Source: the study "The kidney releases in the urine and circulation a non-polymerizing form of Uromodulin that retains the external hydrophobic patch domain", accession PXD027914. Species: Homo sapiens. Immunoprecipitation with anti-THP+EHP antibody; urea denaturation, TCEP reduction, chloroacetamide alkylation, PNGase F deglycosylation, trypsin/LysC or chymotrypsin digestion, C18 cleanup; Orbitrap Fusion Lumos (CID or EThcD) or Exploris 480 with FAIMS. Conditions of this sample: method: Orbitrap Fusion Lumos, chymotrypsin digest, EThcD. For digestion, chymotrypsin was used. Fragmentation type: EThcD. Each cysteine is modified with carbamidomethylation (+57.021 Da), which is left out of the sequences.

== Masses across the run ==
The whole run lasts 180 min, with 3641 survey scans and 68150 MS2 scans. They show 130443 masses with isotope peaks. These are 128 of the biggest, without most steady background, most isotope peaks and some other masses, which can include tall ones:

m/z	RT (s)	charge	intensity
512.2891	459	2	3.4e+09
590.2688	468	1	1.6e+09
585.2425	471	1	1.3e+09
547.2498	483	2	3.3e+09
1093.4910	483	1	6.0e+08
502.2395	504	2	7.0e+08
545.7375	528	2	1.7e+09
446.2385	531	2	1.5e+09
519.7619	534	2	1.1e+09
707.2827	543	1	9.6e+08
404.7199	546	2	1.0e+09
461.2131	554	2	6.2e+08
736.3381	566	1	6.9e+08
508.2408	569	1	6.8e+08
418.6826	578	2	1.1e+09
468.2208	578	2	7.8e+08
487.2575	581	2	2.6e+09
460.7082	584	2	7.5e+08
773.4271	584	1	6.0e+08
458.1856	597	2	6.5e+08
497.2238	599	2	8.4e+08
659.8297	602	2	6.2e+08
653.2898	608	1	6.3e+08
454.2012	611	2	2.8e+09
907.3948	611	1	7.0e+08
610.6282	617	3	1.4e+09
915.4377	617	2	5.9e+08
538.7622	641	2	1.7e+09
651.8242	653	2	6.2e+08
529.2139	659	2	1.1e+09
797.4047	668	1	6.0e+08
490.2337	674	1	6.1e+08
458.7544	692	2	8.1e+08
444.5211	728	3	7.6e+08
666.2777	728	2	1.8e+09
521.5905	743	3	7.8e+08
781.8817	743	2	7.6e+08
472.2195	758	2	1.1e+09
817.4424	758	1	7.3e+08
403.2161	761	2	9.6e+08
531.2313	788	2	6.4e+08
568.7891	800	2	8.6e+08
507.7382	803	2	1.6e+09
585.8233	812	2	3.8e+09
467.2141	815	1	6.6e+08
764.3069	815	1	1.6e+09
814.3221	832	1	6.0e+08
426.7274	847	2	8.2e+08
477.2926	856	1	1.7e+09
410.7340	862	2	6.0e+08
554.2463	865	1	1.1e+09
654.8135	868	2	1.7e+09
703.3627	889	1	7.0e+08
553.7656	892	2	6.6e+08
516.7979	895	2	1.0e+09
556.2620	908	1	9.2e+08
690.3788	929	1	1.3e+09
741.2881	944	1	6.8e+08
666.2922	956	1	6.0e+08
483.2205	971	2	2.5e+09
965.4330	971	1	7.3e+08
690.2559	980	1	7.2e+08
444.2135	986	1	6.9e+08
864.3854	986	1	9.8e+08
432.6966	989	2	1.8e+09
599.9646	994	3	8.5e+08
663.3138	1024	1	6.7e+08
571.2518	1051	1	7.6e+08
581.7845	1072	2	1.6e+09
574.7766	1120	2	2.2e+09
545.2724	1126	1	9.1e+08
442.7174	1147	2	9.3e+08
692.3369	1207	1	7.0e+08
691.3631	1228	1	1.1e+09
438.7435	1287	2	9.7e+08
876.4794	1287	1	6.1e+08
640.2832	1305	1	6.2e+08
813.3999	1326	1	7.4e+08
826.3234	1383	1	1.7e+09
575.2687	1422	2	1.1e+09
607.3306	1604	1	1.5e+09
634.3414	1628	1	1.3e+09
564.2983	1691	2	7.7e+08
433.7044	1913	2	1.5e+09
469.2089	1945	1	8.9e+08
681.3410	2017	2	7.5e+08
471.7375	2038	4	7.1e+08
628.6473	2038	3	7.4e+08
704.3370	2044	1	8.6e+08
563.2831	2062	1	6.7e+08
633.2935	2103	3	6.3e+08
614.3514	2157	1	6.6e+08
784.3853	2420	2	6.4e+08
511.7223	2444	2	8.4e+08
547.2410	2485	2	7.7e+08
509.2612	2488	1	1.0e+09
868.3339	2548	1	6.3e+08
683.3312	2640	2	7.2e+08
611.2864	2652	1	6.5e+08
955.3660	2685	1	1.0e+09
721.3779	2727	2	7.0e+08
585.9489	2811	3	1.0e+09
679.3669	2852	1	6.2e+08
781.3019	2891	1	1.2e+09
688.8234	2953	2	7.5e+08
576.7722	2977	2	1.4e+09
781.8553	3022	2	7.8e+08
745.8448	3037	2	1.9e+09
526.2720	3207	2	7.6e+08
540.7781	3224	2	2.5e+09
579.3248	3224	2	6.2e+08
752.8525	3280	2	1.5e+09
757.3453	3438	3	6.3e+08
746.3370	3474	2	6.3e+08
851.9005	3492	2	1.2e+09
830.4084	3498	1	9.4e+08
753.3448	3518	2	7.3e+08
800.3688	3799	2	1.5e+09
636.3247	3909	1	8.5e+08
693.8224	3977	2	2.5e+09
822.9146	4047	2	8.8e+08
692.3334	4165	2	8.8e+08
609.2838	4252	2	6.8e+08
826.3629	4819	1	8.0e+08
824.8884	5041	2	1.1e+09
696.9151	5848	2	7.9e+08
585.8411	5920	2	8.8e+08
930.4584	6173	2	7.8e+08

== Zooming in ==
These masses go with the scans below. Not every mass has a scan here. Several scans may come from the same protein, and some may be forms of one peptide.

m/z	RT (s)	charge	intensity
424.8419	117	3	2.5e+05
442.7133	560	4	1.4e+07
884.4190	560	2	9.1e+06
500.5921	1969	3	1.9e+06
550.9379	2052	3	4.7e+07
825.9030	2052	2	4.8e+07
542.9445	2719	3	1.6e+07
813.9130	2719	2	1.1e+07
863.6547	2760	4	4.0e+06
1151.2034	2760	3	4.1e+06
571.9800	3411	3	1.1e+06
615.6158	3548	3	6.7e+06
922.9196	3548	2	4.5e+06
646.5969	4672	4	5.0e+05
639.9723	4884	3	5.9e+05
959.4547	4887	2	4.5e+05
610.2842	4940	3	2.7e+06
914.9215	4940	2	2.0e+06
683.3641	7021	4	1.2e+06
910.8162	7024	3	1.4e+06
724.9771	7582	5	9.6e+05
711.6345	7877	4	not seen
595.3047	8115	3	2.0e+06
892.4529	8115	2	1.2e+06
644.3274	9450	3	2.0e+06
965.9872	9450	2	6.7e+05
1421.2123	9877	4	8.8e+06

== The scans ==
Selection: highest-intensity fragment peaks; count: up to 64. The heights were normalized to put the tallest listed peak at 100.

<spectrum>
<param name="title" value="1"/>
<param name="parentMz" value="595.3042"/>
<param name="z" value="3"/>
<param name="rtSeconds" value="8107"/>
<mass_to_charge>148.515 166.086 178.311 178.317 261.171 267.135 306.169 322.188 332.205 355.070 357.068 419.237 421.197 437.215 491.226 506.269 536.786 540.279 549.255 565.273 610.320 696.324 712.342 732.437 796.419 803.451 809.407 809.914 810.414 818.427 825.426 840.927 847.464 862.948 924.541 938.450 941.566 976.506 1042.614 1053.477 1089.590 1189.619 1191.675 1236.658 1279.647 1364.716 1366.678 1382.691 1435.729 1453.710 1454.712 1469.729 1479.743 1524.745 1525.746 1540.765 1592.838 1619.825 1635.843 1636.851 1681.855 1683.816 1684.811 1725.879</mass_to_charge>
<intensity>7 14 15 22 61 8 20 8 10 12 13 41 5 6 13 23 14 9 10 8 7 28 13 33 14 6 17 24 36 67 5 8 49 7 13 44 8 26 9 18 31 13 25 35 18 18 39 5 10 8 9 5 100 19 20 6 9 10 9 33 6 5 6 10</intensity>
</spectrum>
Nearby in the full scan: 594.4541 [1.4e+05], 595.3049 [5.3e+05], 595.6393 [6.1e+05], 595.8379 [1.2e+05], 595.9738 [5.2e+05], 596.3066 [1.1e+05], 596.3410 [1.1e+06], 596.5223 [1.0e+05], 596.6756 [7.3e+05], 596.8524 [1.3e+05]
Fragment annotation: {"166.086": "y1", "322.188": "y2", "437.215": "y3", "565.273": "y4", "712.342": "y5", "825.426": "y6", "1382.691": "y11", "1469.729": "y12", "1540.765": "y13", "306.169": "z2", "421.197": "z3", "549.255": "z4", "696.324": "z5", "809.407": "z6", "938.450": "z7", "1053.477": "z8", "1279.647": "z10", "1366.678": "z11", "1453.710": "z12", "1524.745": "z13", "840.927": "z14++", "536.786": "b10++", "610.320": "b11++", "809.914": "b14++", "261.171": "c2", "332.205": "c3", "419.237": "c4", "506.269": "c5", "732.437": "c7", "847.464": "c8", "976.506": "c9", "1089.590": "c10", "1236.658": "c11", "1364.716": "c12", "1479.743": "c13", "1635.843": "c14", "818.427": "c14++", "810.414": "z6+H", "1454.712": "z12+H", "1525.746": "z13+H", "1681.855": "z14+H"}
Top candidate: SRASSIIDELFQDRF, near certain, 99%
From: Clusterin (CLU, P10909)

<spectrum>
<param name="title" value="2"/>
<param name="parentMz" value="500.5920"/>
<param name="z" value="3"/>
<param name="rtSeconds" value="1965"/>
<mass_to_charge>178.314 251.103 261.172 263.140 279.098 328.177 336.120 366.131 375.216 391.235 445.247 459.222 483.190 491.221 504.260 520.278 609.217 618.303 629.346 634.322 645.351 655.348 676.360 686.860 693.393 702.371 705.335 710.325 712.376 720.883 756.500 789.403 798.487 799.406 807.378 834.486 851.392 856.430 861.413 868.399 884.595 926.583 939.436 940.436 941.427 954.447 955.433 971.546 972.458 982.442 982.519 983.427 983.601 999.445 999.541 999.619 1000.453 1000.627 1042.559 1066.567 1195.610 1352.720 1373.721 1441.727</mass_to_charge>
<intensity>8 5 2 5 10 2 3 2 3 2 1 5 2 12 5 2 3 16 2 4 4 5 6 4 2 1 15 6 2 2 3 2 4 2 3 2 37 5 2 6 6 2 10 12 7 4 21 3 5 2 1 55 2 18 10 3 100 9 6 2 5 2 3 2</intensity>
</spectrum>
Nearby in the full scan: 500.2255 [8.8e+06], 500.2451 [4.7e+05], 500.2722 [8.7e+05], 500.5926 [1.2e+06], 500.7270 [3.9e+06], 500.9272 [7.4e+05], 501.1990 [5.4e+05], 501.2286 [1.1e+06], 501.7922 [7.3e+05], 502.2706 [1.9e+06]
Fragment annotation: {"645.351": "z5", "702.371": "z6", "789.403": "z7", "1042.559": "z9", "629.346": "z11++", "686.860": "z12++", "459.222": "c4", "712.376": "c6", "799.406": "c7", "856.430": "c8", "1066.567": "c10", "1195.610": "c11", "676.360": "c12++", "1373.721": "z12+H"}
Top candidate: [Gln->pyro-Glu]-QDSKRPSGIPERF, very likely, 90%
From: Immunoglobulin lambda variable 3-1 (IGLV3-1, P01715)

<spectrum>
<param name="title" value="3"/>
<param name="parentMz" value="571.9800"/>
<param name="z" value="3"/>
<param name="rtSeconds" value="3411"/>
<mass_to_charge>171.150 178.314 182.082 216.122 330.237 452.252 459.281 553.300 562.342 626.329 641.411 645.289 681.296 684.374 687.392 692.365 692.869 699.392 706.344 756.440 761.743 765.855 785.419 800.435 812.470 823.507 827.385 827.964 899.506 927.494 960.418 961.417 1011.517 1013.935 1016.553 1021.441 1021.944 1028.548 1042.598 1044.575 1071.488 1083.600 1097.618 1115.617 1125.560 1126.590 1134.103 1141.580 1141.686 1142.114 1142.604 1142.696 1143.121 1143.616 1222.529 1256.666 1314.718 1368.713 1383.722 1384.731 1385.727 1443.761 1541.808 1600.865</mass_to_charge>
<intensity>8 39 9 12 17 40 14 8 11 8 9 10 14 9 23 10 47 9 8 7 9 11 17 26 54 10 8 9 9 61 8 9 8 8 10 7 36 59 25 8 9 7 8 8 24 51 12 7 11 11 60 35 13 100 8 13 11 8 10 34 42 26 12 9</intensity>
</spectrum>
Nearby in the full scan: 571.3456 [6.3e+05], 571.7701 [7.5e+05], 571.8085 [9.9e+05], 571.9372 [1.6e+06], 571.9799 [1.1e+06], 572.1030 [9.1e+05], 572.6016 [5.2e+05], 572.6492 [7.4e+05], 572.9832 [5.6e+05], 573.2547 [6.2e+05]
Fragment annotation: {"1044.575": "y9", "699.392": "z6", "812.470": "z7", "899.506": "z8", "1028.548": "z9", "1256.666": "z11", "1541.808": "z13", "330.237": "c2", "459.281": "c3", "687.392": "c5", "1016.553": "c8", "1314.718": "c11", "1443.761": "c12", "800.435": "c13++", "1141.580": "y10-H2O", "1383.722": "y12-H2O", "692.365": "y12-H2O++"}
Top candidate: RRELDESLQVAERL, near certain, 99%
From: Clusterin (CLU, P10909)

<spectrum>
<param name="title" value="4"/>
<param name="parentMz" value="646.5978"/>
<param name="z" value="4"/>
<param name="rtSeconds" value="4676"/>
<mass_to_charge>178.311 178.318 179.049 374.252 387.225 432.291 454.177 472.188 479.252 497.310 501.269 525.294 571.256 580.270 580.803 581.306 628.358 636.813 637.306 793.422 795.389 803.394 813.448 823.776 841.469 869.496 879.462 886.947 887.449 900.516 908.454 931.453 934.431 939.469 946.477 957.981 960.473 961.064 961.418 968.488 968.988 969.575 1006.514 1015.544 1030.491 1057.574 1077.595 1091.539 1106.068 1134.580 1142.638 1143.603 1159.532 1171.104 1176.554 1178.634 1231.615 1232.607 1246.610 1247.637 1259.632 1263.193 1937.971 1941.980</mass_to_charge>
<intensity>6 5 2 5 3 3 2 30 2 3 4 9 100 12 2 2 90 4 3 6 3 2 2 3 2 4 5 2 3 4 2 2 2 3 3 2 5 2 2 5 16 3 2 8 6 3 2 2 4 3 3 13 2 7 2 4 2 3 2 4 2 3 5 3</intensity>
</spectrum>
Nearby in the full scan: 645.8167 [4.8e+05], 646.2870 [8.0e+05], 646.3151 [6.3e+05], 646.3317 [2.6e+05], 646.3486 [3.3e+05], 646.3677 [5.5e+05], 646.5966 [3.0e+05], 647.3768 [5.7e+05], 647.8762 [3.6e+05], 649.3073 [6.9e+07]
Fragment annotation: none made
Top candidate: not identified

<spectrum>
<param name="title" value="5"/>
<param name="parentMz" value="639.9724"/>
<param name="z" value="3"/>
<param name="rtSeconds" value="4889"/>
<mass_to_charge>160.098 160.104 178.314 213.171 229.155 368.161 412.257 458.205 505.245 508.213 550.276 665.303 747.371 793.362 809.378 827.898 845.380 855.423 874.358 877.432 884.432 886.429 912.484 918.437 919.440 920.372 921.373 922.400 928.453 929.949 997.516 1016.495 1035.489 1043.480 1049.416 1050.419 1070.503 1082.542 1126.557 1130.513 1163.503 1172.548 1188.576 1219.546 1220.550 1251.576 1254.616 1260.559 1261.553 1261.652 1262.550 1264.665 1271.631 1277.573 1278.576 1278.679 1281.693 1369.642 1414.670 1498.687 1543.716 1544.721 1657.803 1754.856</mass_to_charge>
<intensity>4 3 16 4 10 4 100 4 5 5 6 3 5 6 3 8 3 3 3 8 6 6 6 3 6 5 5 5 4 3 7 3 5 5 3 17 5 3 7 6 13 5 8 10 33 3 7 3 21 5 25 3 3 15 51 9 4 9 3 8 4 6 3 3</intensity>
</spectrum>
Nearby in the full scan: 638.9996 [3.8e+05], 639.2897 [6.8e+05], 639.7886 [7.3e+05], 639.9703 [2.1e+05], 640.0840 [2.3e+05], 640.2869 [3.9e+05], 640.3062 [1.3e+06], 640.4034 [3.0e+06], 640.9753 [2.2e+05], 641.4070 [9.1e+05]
Fragment annotation: {"809.378": "y6", "1188.576": "y9", "550.276": "z4", "665.303": "z5", "793.362": "z6", "922.400": "z7", "1035.489": "z8", "1172.548": "z9", "1414.670": "z11", "1543.716": "z12", "505.245": "c4", "747.371": "c6", "884.432": "c7", "997.516": "c8", "1126.557": "c9", "1254.616": "c10", "1369.642": "c11", "1498.687": "c12", "827.898": "c13++", "877.432": "c14++", "1544.721": "z12+H", "1657.803": "z13+H"}
Top candidate: MNIELEHIEQDERVY, near certain, 99%
From: Neural cell adhesion molecule L1-like protein (CHL1, O00533)

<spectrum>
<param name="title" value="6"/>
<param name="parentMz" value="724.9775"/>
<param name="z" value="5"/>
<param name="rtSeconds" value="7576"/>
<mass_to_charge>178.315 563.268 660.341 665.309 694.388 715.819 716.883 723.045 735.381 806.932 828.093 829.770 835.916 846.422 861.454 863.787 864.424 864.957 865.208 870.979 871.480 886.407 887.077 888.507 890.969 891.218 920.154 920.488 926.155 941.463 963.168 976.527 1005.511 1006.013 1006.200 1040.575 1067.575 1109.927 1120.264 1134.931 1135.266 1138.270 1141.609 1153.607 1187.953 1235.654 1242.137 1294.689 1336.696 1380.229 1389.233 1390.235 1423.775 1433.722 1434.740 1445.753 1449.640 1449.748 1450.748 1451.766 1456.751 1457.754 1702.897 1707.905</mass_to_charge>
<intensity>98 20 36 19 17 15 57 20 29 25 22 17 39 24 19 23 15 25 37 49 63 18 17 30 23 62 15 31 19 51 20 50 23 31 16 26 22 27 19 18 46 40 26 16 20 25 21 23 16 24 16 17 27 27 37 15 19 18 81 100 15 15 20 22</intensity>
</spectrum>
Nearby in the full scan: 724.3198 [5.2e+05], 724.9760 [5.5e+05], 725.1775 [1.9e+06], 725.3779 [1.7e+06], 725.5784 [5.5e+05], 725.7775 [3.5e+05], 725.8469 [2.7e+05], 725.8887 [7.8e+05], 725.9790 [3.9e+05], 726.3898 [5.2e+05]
Fragment annotation: {"735.381": "z6", "864.424": "z7", "835.916": "z14++", "941.463": "z16++", "1005.511": "z17++", "926.155": "z24+++", "1134.931": "z30+++", "846.422": "c8", "1141.609": "c11", "1456.751": "c14", "806.932": "c15++", "870.979": "c16++", "976.527": "c18++", "1040.575": "c19++", "829.770": "c22+++", "920.154": "c25+++", "963.168": "c26+++", "1109.927": "c30+++", "871.480": "c16++ 13C", "920.488": "c25+++ 13C", "1006.013": "z17++ 13C", "1135.266": "z30+++ 13C", "1457.754": "c14 13C"}
Top candidate: DSDPITVTVPVEVSRKNPKFMETVAEKALQEY, very likely, 90%
From: Clusterin (CLU, P10909)

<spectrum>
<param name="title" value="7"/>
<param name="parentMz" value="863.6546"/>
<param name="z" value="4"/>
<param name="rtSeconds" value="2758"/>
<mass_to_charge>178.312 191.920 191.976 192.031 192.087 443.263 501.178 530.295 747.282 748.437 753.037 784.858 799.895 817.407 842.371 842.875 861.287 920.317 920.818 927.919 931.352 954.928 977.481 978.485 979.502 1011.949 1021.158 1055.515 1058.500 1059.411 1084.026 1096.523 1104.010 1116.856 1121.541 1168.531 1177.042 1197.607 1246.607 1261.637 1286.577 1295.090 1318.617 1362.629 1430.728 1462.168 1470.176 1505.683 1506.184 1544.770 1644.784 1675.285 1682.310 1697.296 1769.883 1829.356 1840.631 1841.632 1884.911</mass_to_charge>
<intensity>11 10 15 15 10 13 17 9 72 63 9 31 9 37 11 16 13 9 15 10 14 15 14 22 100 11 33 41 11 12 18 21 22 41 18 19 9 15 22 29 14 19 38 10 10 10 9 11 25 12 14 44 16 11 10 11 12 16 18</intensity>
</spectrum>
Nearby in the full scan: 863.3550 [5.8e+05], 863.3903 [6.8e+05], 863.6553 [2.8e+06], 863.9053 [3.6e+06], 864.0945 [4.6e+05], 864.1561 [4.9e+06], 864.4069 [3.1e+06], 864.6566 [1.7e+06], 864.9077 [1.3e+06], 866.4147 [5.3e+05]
Fragment annotation: {"1470.176": "y27++", "931.352": "z7", "1059.411": "z8", "1286.577": "z10", "784.858": "z13++", "842.371": "z14++", "954.928": "z17++", "1011.949": "z18++", "1104.010": "z20++", "1168.531": "z21++", "1318.617": "z24++", "1462.168": "z27++", "1505.683": "z28++", "1116.856": "z31+++", "799.895": "b16++", "1058.500": "b30+++", "443.263": "c4", "530.295": "c5", "817.407": "c8", "1246.607": "c12", "1430.728": "c14", "1544.770": "c15", "1769.883": "c18", "1884.911": "c19", "1084.026": "c22++", "1197.607": "c24++", "1261.637": "c25++", "1021.158": "c29+++", "1096.523": "c31+++", "842.875": "z14++ 13C", "1506.184": "z28++ 13C"}
Top candidate: SQPISEASRGSEAINAPGDNPAKVQNHCQEPY, near certain, 99%
From: Complement C1r subcomponent-like protein (C1RL, Q9NZP8)

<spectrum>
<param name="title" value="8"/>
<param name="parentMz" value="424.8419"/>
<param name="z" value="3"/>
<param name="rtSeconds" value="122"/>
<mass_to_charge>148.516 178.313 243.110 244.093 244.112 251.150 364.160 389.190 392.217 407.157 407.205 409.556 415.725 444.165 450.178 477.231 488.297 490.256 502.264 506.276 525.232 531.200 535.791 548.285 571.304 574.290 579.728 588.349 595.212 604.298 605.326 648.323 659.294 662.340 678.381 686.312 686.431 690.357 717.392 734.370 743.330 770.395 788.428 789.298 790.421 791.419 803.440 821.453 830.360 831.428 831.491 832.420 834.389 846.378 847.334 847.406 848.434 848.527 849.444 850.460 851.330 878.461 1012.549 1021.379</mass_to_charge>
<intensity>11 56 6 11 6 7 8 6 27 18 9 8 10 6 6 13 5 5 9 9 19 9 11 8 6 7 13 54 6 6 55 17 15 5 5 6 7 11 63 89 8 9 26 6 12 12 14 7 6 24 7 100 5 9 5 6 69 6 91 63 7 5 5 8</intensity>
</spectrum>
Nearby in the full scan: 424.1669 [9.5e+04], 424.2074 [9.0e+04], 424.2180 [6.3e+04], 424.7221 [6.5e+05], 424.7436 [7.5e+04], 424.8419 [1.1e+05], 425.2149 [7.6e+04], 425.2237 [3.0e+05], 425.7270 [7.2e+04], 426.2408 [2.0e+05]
Fragment annotation: {"846.378": "y7", "743.330": "z6", "830.360": "z7", "444.165": "c3", "531.200": "c4", "659.294": "c5", "1021.379": "c8", "579.728": "c9++", "251.150": "y2-H2O"}
Top candidate: HCESKCDSHL, very likely, 90%
From: Neural cell adhesion molecule L1-like protein (CHL1, O00533)

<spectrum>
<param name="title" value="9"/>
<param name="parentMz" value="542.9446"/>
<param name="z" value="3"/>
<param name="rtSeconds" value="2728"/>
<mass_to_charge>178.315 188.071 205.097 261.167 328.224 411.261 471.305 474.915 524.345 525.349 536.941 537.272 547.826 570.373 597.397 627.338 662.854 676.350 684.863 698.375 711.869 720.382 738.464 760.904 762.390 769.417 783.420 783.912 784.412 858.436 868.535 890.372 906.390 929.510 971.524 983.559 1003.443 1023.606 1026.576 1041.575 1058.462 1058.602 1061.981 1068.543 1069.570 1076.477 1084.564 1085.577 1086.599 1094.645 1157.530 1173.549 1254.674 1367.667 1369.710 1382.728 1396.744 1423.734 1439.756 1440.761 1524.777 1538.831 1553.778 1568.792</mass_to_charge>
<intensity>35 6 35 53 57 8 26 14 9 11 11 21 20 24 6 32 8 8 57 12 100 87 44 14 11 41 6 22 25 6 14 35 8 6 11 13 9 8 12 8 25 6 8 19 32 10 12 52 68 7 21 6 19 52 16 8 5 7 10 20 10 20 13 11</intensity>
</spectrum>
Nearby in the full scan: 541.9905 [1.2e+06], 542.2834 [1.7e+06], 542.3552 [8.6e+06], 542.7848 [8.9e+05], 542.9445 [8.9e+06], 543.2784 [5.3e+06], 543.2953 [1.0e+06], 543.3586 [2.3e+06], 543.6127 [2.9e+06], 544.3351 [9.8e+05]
Fragment annotation: {"205.097": "y1", "906.390": "y7", "1003.443": "y8", "1173.549": "y10", "890.372": "z7", "1058.462": "z9", "1157.530": "z10", "1367.667": "z12", "762.390": "z13++", "676.350": "b12++", "711.869": "b13++", "261.167": "c2", "471.305": "c4", "570.373": "c5", "738.464": "c7", "1023.606": "c9", "1094.645": "c10", "547.826": "c10++", "1254.674": "c11", "684.863": "c12++", "1439.756": "c13", "720.382": "c13++", "1524.777": "z13+H", "536.941": "precursor-H2O+++", "537.272": "precursor-NH3+++"}
Top candidate: SRLPVAPREACNAW, near certain, 99%
From: Complement C1r subcomponent-like protein (C1RL, Q9NZP8)

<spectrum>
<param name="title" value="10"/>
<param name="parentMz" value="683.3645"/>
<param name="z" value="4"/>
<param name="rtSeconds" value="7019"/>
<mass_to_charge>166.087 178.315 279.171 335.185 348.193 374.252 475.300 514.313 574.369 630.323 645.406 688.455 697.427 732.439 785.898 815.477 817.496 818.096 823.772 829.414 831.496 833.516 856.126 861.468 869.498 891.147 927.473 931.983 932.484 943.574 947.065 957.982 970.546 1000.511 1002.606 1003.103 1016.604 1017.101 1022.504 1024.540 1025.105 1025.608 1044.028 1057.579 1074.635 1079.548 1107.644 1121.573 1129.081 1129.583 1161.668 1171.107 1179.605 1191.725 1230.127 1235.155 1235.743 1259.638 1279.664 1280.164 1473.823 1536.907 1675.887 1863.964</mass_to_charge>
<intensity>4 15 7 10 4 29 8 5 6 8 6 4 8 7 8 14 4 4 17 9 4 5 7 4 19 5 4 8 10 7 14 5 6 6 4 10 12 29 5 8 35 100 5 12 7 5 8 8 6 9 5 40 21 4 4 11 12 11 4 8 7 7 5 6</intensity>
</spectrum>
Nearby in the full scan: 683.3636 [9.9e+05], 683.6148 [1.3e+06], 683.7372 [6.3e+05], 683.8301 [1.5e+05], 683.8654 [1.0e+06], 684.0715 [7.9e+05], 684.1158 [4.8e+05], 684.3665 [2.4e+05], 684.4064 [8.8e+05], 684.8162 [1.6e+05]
Fragment annotation: {"166.087": "y1", "279.171": "y2", "833.516": "y7", "688.455": "z6", "817.496": "z7", "1074.635": "z10", "1161.668": "z11", "931.983": "z18++", "1000.511": "z19++", "1044.028": "z20++", "1079.548": "z21++", "1129.081": "z22++", "1179.605": "z23++", "1230.127": "z24++", "1279.664": "z25++", "818.096": "b24+++", "374.252": "c3", "475.300": "c4", "574.369": "c5", "645.406": "c6", "732.439": "c7", "869.498": "c8", "970.546": "c9", "1057.579": "c10", "1259.638": "c12", "630.323": "c12++", "785.898": "c15++", "829.414": "c16++", "957.982": "c19++", "1022.504": "c20++", "1121.573": "c22++", "1171.107": "c23++", "1235.155": "c24++", "823.772": "c24+++", "861.468": "c25+++", "1016.604": "y9-NH3", "1473.823": "z14+H", "1675.887": "z16+H", "1863.964": "z18+H", "932.484": "z18++ 13C", "1129.583": "z22++ 13C", "1280.164": "z25++ 13C"}
Top candidate: RVTTVASHTSDSDVPSGVTEVVVKLF, near certain, 99%
From: Clusterin (CLU, P10909)

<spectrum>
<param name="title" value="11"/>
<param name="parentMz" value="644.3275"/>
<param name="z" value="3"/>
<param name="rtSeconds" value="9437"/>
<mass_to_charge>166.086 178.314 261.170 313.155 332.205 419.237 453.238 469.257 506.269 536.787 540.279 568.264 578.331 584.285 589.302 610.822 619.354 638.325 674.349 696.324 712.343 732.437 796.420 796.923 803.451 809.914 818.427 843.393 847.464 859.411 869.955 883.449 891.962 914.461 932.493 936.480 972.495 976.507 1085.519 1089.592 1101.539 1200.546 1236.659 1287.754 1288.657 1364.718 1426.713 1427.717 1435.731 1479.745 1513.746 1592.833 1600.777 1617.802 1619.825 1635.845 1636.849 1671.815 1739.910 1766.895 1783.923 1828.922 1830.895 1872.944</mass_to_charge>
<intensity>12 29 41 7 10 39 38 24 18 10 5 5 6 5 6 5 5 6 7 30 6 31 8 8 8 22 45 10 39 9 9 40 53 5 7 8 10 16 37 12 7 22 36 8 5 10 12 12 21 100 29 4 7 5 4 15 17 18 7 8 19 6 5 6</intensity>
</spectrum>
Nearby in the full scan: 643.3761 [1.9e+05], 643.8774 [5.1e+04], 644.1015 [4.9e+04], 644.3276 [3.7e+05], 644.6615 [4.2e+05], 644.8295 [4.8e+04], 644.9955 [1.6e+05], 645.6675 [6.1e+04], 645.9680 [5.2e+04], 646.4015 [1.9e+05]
Compared with scan 1, this peptide measures about 147.07 Da heavier. Recurring here: that scan's c9, c10, c11, c12, c13, c14, c14++ and y1. Shifted by that mass: scan 1's y2 to 469.257 (y3 here), y3 to 584.285 (y4 here), y4 to 712.343 (y5 here), y5 to 859.411 (y6 here), y6 to 972.495 (y7 here).
Fragment annotation: {"166.086": "y1", "313.155": "y2", "469.257": "y3", "584.285": "y4", "712.343": "y5", "859.411": "y6", "972.495": "y7", "1101.539": "y8", "453.238": "z3", "568.264": "z4", "696.324": "z5", "843.393": "z6", "1085.519": "z8", "1200.546": "z9", "1426.713": "z11", "1513.746": "z12", "1600.777": "z13", "1671.815": "z14", "914.461": "z15++", "536.787": "b10++", "674.349": "b12++", "809.914": "b14++", "883.449": "b15++", "261.170": "c2", "332.205": "c3", "419.237": "c4", "506.269": "c5", "619.354": "c6", "732.437": "c7", "847.464": "c8", "976.507": "c9", "1089.592": "c10", "1236.659": "c11", "1364.718": "c12", "1479.745": "c13", "1635.845": "c14", "818.427": "c14++", "891.962": "c15++", "1427.717": "z11+H", "1828.922": "z15+H", "638.325": "precursor-H2O+++", "1636.849": "c14 13C"}
Top candidate: SRASSIIDELFQDRFF, near certain, 99%
From: Clusterin (CLU, P10909)

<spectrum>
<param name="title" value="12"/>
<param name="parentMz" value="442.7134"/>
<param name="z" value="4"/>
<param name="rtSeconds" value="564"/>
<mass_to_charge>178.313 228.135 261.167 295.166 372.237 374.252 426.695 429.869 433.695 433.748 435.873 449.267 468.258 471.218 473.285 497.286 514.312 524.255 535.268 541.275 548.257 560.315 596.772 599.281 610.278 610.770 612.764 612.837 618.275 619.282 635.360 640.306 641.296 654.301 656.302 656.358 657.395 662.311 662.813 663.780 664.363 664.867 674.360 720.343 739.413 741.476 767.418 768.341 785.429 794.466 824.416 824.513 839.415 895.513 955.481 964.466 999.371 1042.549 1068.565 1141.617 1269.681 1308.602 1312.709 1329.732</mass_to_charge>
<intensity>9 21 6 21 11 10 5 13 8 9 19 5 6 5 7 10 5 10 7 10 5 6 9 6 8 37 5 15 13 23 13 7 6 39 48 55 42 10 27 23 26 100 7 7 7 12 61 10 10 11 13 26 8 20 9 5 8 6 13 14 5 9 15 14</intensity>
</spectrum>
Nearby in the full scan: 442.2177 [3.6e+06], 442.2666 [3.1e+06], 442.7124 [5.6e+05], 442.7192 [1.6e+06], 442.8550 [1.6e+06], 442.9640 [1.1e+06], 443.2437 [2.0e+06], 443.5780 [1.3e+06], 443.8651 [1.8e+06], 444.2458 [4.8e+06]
Fragment annotation: {"514.312": "z4", "449.267": "c3", "426.695": "c6++", "548.257": "c8++", "471.218": "c10+++"}
Top candidate: RM[Oxidation]KDQCDKCREIL, very likely, 90%
From: Clusterin (CLU, P10909)

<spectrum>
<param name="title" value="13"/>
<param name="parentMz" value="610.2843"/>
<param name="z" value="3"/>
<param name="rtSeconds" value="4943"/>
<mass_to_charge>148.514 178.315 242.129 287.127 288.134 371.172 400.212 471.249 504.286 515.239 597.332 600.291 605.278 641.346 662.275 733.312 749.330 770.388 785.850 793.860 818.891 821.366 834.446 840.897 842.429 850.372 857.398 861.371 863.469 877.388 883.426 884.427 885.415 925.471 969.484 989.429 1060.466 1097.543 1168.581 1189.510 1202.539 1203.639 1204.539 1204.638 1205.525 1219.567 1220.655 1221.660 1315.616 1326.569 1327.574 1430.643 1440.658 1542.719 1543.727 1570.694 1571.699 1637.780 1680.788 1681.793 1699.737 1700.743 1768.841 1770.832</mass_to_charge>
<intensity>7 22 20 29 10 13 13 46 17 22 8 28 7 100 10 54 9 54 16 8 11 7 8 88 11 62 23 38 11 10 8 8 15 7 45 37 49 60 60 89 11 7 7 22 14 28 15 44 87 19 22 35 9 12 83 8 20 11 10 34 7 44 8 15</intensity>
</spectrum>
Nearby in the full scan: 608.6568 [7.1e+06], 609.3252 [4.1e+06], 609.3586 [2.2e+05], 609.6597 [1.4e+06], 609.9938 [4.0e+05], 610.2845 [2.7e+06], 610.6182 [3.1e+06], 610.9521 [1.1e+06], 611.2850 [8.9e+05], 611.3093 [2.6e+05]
Fragment annotation: {"749.330": "y6", "877.388": "y7", "1205.525": "y10", "793.860": "y13++", "287.127": "z2", "400.212": "z3", "515.239": "z4", "662.275": "z5", "733.312": "z6", "861.371": "z7", "989.429": "z8", "1060.466": "z9", "1189.510": "z10", "1326.569": "z11", "1570.694": "z13", "785.850": "z13++", "1699.737": "z14", "850.372": "z14++", "504.286": "c4", "641.346": "c5", "770.388": "c6", "969.484": "c8", "1097.543": "c9", "1168.581": "c10", "1315.616": "c11", "1430.643": "c12", "1543.727": "c13", "1680.788": "c14", "840.897": "c14++", "288.134": "z2+H", "1327.574": "z11+H", "1440.658": "z12+H", "1571.699": "z13+H", "1700.743": "z14+H", "1542.719": "c13-H"}
Top candidate: LEMIHEAQQAM[Oxidation]DIHF, near certain, 99%
From: Clusterin (CLU, P10909)

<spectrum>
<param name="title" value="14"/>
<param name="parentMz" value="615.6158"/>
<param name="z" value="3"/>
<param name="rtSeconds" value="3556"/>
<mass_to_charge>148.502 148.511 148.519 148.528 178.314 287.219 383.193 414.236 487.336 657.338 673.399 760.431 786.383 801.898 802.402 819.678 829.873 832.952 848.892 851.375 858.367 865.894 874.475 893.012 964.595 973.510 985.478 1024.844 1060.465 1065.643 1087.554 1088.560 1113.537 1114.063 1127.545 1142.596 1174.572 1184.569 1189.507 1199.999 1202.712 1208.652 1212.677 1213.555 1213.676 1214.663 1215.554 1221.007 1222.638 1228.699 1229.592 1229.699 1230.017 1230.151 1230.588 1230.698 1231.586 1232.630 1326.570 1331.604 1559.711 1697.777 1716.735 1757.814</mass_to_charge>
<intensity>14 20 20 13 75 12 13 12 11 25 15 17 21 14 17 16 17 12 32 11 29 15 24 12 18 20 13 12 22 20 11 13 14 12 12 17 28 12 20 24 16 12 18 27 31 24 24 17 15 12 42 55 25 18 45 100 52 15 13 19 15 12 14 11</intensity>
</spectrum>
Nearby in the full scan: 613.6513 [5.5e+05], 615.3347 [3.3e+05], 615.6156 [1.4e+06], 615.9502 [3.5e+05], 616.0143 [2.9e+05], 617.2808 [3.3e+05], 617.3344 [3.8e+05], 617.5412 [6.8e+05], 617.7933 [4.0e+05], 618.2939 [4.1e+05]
Against scan 13, this peptide measures about 15.99 Da heavier. Recurring here: scan 13's z9, z10 and z11. Moved by the same mass: scan 13's c5 to 657.338, c6 to 786.383, c8 to 985.478, c9 to 1113.537, c10 to 1184.569.
Fragment annotation: {"1060.465": "z9", "1189.507": "z10", "1326.570": "z11", "858.367": "z14++", "657.338": "c5", "786.383": "c6", "985.478": "c8", "1113.537": "c9", "1184.569": "c10", "1331.604": "c11", "1559.711": "c13", "848.892": "c14++", "1716.735": "z14+H"}
Top candidate: LEM[Oxidation]IHEAQQAM[Oxidation]DIHF, near certain, 99%
From: Clusterin (CLU, P10909)

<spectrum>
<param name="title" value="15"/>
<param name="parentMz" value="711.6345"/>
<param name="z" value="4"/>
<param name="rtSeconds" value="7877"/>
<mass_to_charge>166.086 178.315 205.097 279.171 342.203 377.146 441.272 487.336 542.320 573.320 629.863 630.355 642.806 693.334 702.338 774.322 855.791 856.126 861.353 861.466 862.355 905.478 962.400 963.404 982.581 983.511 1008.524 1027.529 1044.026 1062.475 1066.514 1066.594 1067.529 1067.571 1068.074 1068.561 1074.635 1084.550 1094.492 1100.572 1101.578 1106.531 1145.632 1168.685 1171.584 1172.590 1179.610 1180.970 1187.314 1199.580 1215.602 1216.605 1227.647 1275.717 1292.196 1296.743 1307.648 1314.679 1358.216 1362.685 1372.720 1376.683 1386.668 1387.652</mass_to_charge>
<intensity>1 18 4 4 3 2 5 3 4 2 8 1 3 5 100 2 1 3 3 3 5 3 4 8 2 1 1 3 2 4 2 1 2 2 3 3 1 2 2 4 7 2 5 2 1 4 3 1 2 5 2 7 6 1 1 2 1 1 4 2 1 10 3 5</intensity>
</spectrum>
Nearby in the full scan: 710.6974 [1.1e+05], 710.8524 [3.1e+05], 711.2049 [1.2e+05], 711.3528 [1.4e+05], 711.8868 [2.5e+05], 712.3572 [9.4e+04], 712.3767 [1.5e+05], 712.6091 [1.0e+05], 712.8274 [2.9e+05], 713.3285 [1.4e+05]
Against scan 10, the neutral mass is about 113.08 Da heavier. The peaks in common include that scan's y1, y2, z10, z20++ and z23++. Moved by the same mass, divided by the ion's charge: that scan's b24+++ to 855.791 (b25+++ here), c3 to 487.336 (c4 here), c8 to 982.581 (c9 here), c12 to 1372.720 (c13 here), c23++ to 1227.647 (c24++ here).
Fragment annotation: {"166.086": "y1", "279.171": "y2", "1008.524": "y19++", "1074.635": "z10", "629.863": "z12++", "1044.026": "z20++", "1179.610": "z23++", "905.478": "z26+++", "1066.594": "b10", "855.791": "b25+++", "487.336": "c4", "982.581": "c9", "542.320": "c10++", "1372.720": "c13", "1227.647": "c24++", "861.466": "c25+++", "856.126": "b25+++ 13C"}
Top candidate: LRVTTVASHTSDSDVPSGVTEVVVKLF, very likely, 90%
From: Clusterin (CLU, P10909)

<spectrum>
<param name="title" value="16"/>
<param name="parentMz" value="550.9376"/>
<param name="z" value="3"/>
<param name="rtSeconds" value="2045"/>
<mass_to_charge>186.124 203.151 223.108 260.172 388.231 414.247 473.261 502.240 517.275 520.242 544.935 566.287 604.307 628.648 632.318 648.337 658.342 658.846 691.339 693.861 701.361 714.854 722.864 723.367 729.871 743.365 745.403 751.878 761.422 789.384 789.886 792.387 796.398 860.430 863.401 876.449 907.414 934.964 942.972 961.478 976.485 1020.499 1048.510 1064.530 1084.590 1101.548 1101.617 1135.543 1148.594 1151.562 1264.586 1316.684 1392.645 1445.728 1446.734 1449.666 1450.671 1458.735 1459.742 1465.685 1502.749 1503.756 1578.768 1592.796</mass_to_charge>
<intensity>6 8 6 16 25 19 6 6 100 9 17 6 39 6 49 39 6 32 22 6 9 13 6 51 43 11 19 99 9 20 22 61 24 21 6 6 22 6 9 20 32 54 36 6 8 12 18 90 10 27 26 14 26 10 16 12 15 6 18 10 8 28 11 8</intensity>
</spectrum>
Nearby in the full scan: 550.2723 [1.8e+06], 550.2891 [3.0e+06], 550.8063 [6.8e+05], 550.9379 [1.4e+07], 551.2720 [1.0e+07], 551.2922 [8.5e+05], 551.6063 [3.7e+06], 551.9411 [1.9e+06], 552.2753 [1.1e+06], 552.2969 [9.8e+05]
Fragment annotation: {"223.108": "y2", "520.242": "y5", "648.337": "y6", "761.422": "y7", "876.449": "y8", "1064.530": "y10", "1151.562": "y11", "1465.685": "y14", "632.318": "z6", "745.403": "z7", "860.430": "z8", "961.478": "z9", "1048.510": "z10", "1135.543": "z11", "1264.586": "z12", "1392.645": "z13", "1449.666": "z14", "789.384": "z15++", "186.124": "b2", "502.240": "b10++", "566.287": "b11++", "714.854": "b14++", "743.365": "b15++", "203.151": "c2", "260.172": "c3", "388.231": "c4", "517.275": "c5", "604.307": "c6", "691.339": "c7", "792.387": "c8", "907.414": "c9", "1020.499": "c10", "1148.594": "c11", "1316.684": "c13", "658.846": "c13++", "1445.728": "c14", "723.367": "c14++", "1502.749": "c15", "751.878": "c15++", "1450.671": "z14+H", "1578.768": "z15+H", "544.935": "precursor-H2O+++", "789.886": "z15++ 13C", "1446.734": "c14 13C"}
Top candidate: GKGQESSTDIKAPEGF, near certain, 99%
From: Complement C1r subcomponent-like protein (C1RL, Q9NZP8)

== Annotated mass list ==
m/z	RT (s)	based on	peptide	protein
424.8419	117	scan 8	HCESKCDSHL	CHL1
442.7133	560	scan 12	RM[Oxidation]KDQCDKCREIL	CLU
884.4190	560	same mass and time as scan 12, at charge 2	RM[Oxidation]KDQCDKCREIL	CLU
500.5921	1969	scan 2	[Gln->pyro-Glu]-QDSKRPSGIPERF	IGLV3-1
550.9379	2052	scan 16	GKGQESSTDIKAPEGF	C1RL
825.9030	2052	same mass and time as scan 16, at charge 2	GKGQESSTDIKAPEGF	C1RL
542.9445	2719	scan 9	SRLPVAPREACNAW	C1RL
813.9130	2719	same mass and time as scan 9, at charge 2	SRLPVAPREACNAW	C1RL
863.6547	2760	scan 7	SQPISEASRGSEAINAPGDNPAKVQNHCQEPY	C1RL
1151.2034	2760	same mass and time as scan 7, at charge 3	SQPISEASRGSEAINAPGDNPAKVQNHCQEPY	C1RL
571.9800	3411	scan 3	RRELDESLQVAERL	CLU
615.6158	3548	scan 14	LEM[Oxidation]IHEAQQAM[Oxidation]DIHF	CLU
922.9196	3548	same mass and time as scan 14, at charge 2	LEM[Oxidation]IHEAQQAM[Oxidation]DIHF	CLU
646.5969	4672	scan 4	no label	-
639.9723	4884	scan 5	MNIELEHIEQDERVY	CHL1
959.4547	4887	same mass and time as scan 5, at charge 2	MNIELEHIEQDERVY	CHL1
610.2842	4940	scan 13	LEMIHEAQQAM[Oxidation]DIHF	CLU
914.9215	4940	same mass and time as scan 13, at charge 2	LEMIHEAQQAM[Oxidation]DIHF	CLU
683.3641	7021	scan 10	RVTTVASHTSDSDVPSGVTEVVVKLF	CLU
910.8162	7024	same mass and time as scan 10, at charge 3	RVTTVASHTSDSDVPSGVTEVVVKLF	CLU
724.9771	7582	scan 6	DSDPITVTVPVEVSRKNPKFMETVAEKALQEY	CLU
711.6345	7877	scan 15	LRVTTVASHTSDSDVPSGVTEVVVKLF	CLU
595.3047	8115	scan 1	SRASSIIDELFQDRF	CLU
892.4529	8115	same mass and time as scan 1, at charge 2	SRASSIIDELFQDRF	CLU
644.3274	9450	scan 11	SRASSIIDELFQDRFF	CLU
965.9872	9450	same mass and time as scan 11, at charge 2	SRASSIIDELFQDRFF	CLU
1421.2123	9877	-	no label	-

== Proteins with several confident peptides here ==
- Scans 1, 3, 6, 10, 11, 12, 13, 14 and 15: 8 peptides of Clusterin (CLU, P10909). These scans cover residues 181-196, 248-262, 297-309, 324-337 and 384-442 of its 449 residues.
- Scans 5 and 8: 2 peptides of Neural cell adhesion molecule L1-like protein (CHL1, O00533). These scans cover residues 167-181 and 535-544 of its 1208 residues.
- Scans 7, 9 and 16: 3 peptides of Complement C1r subcomponent-like protein (C1RL, Q9NZP8). These scans cover residues 62-77, 168-199 and 392-405 of its 487 residues.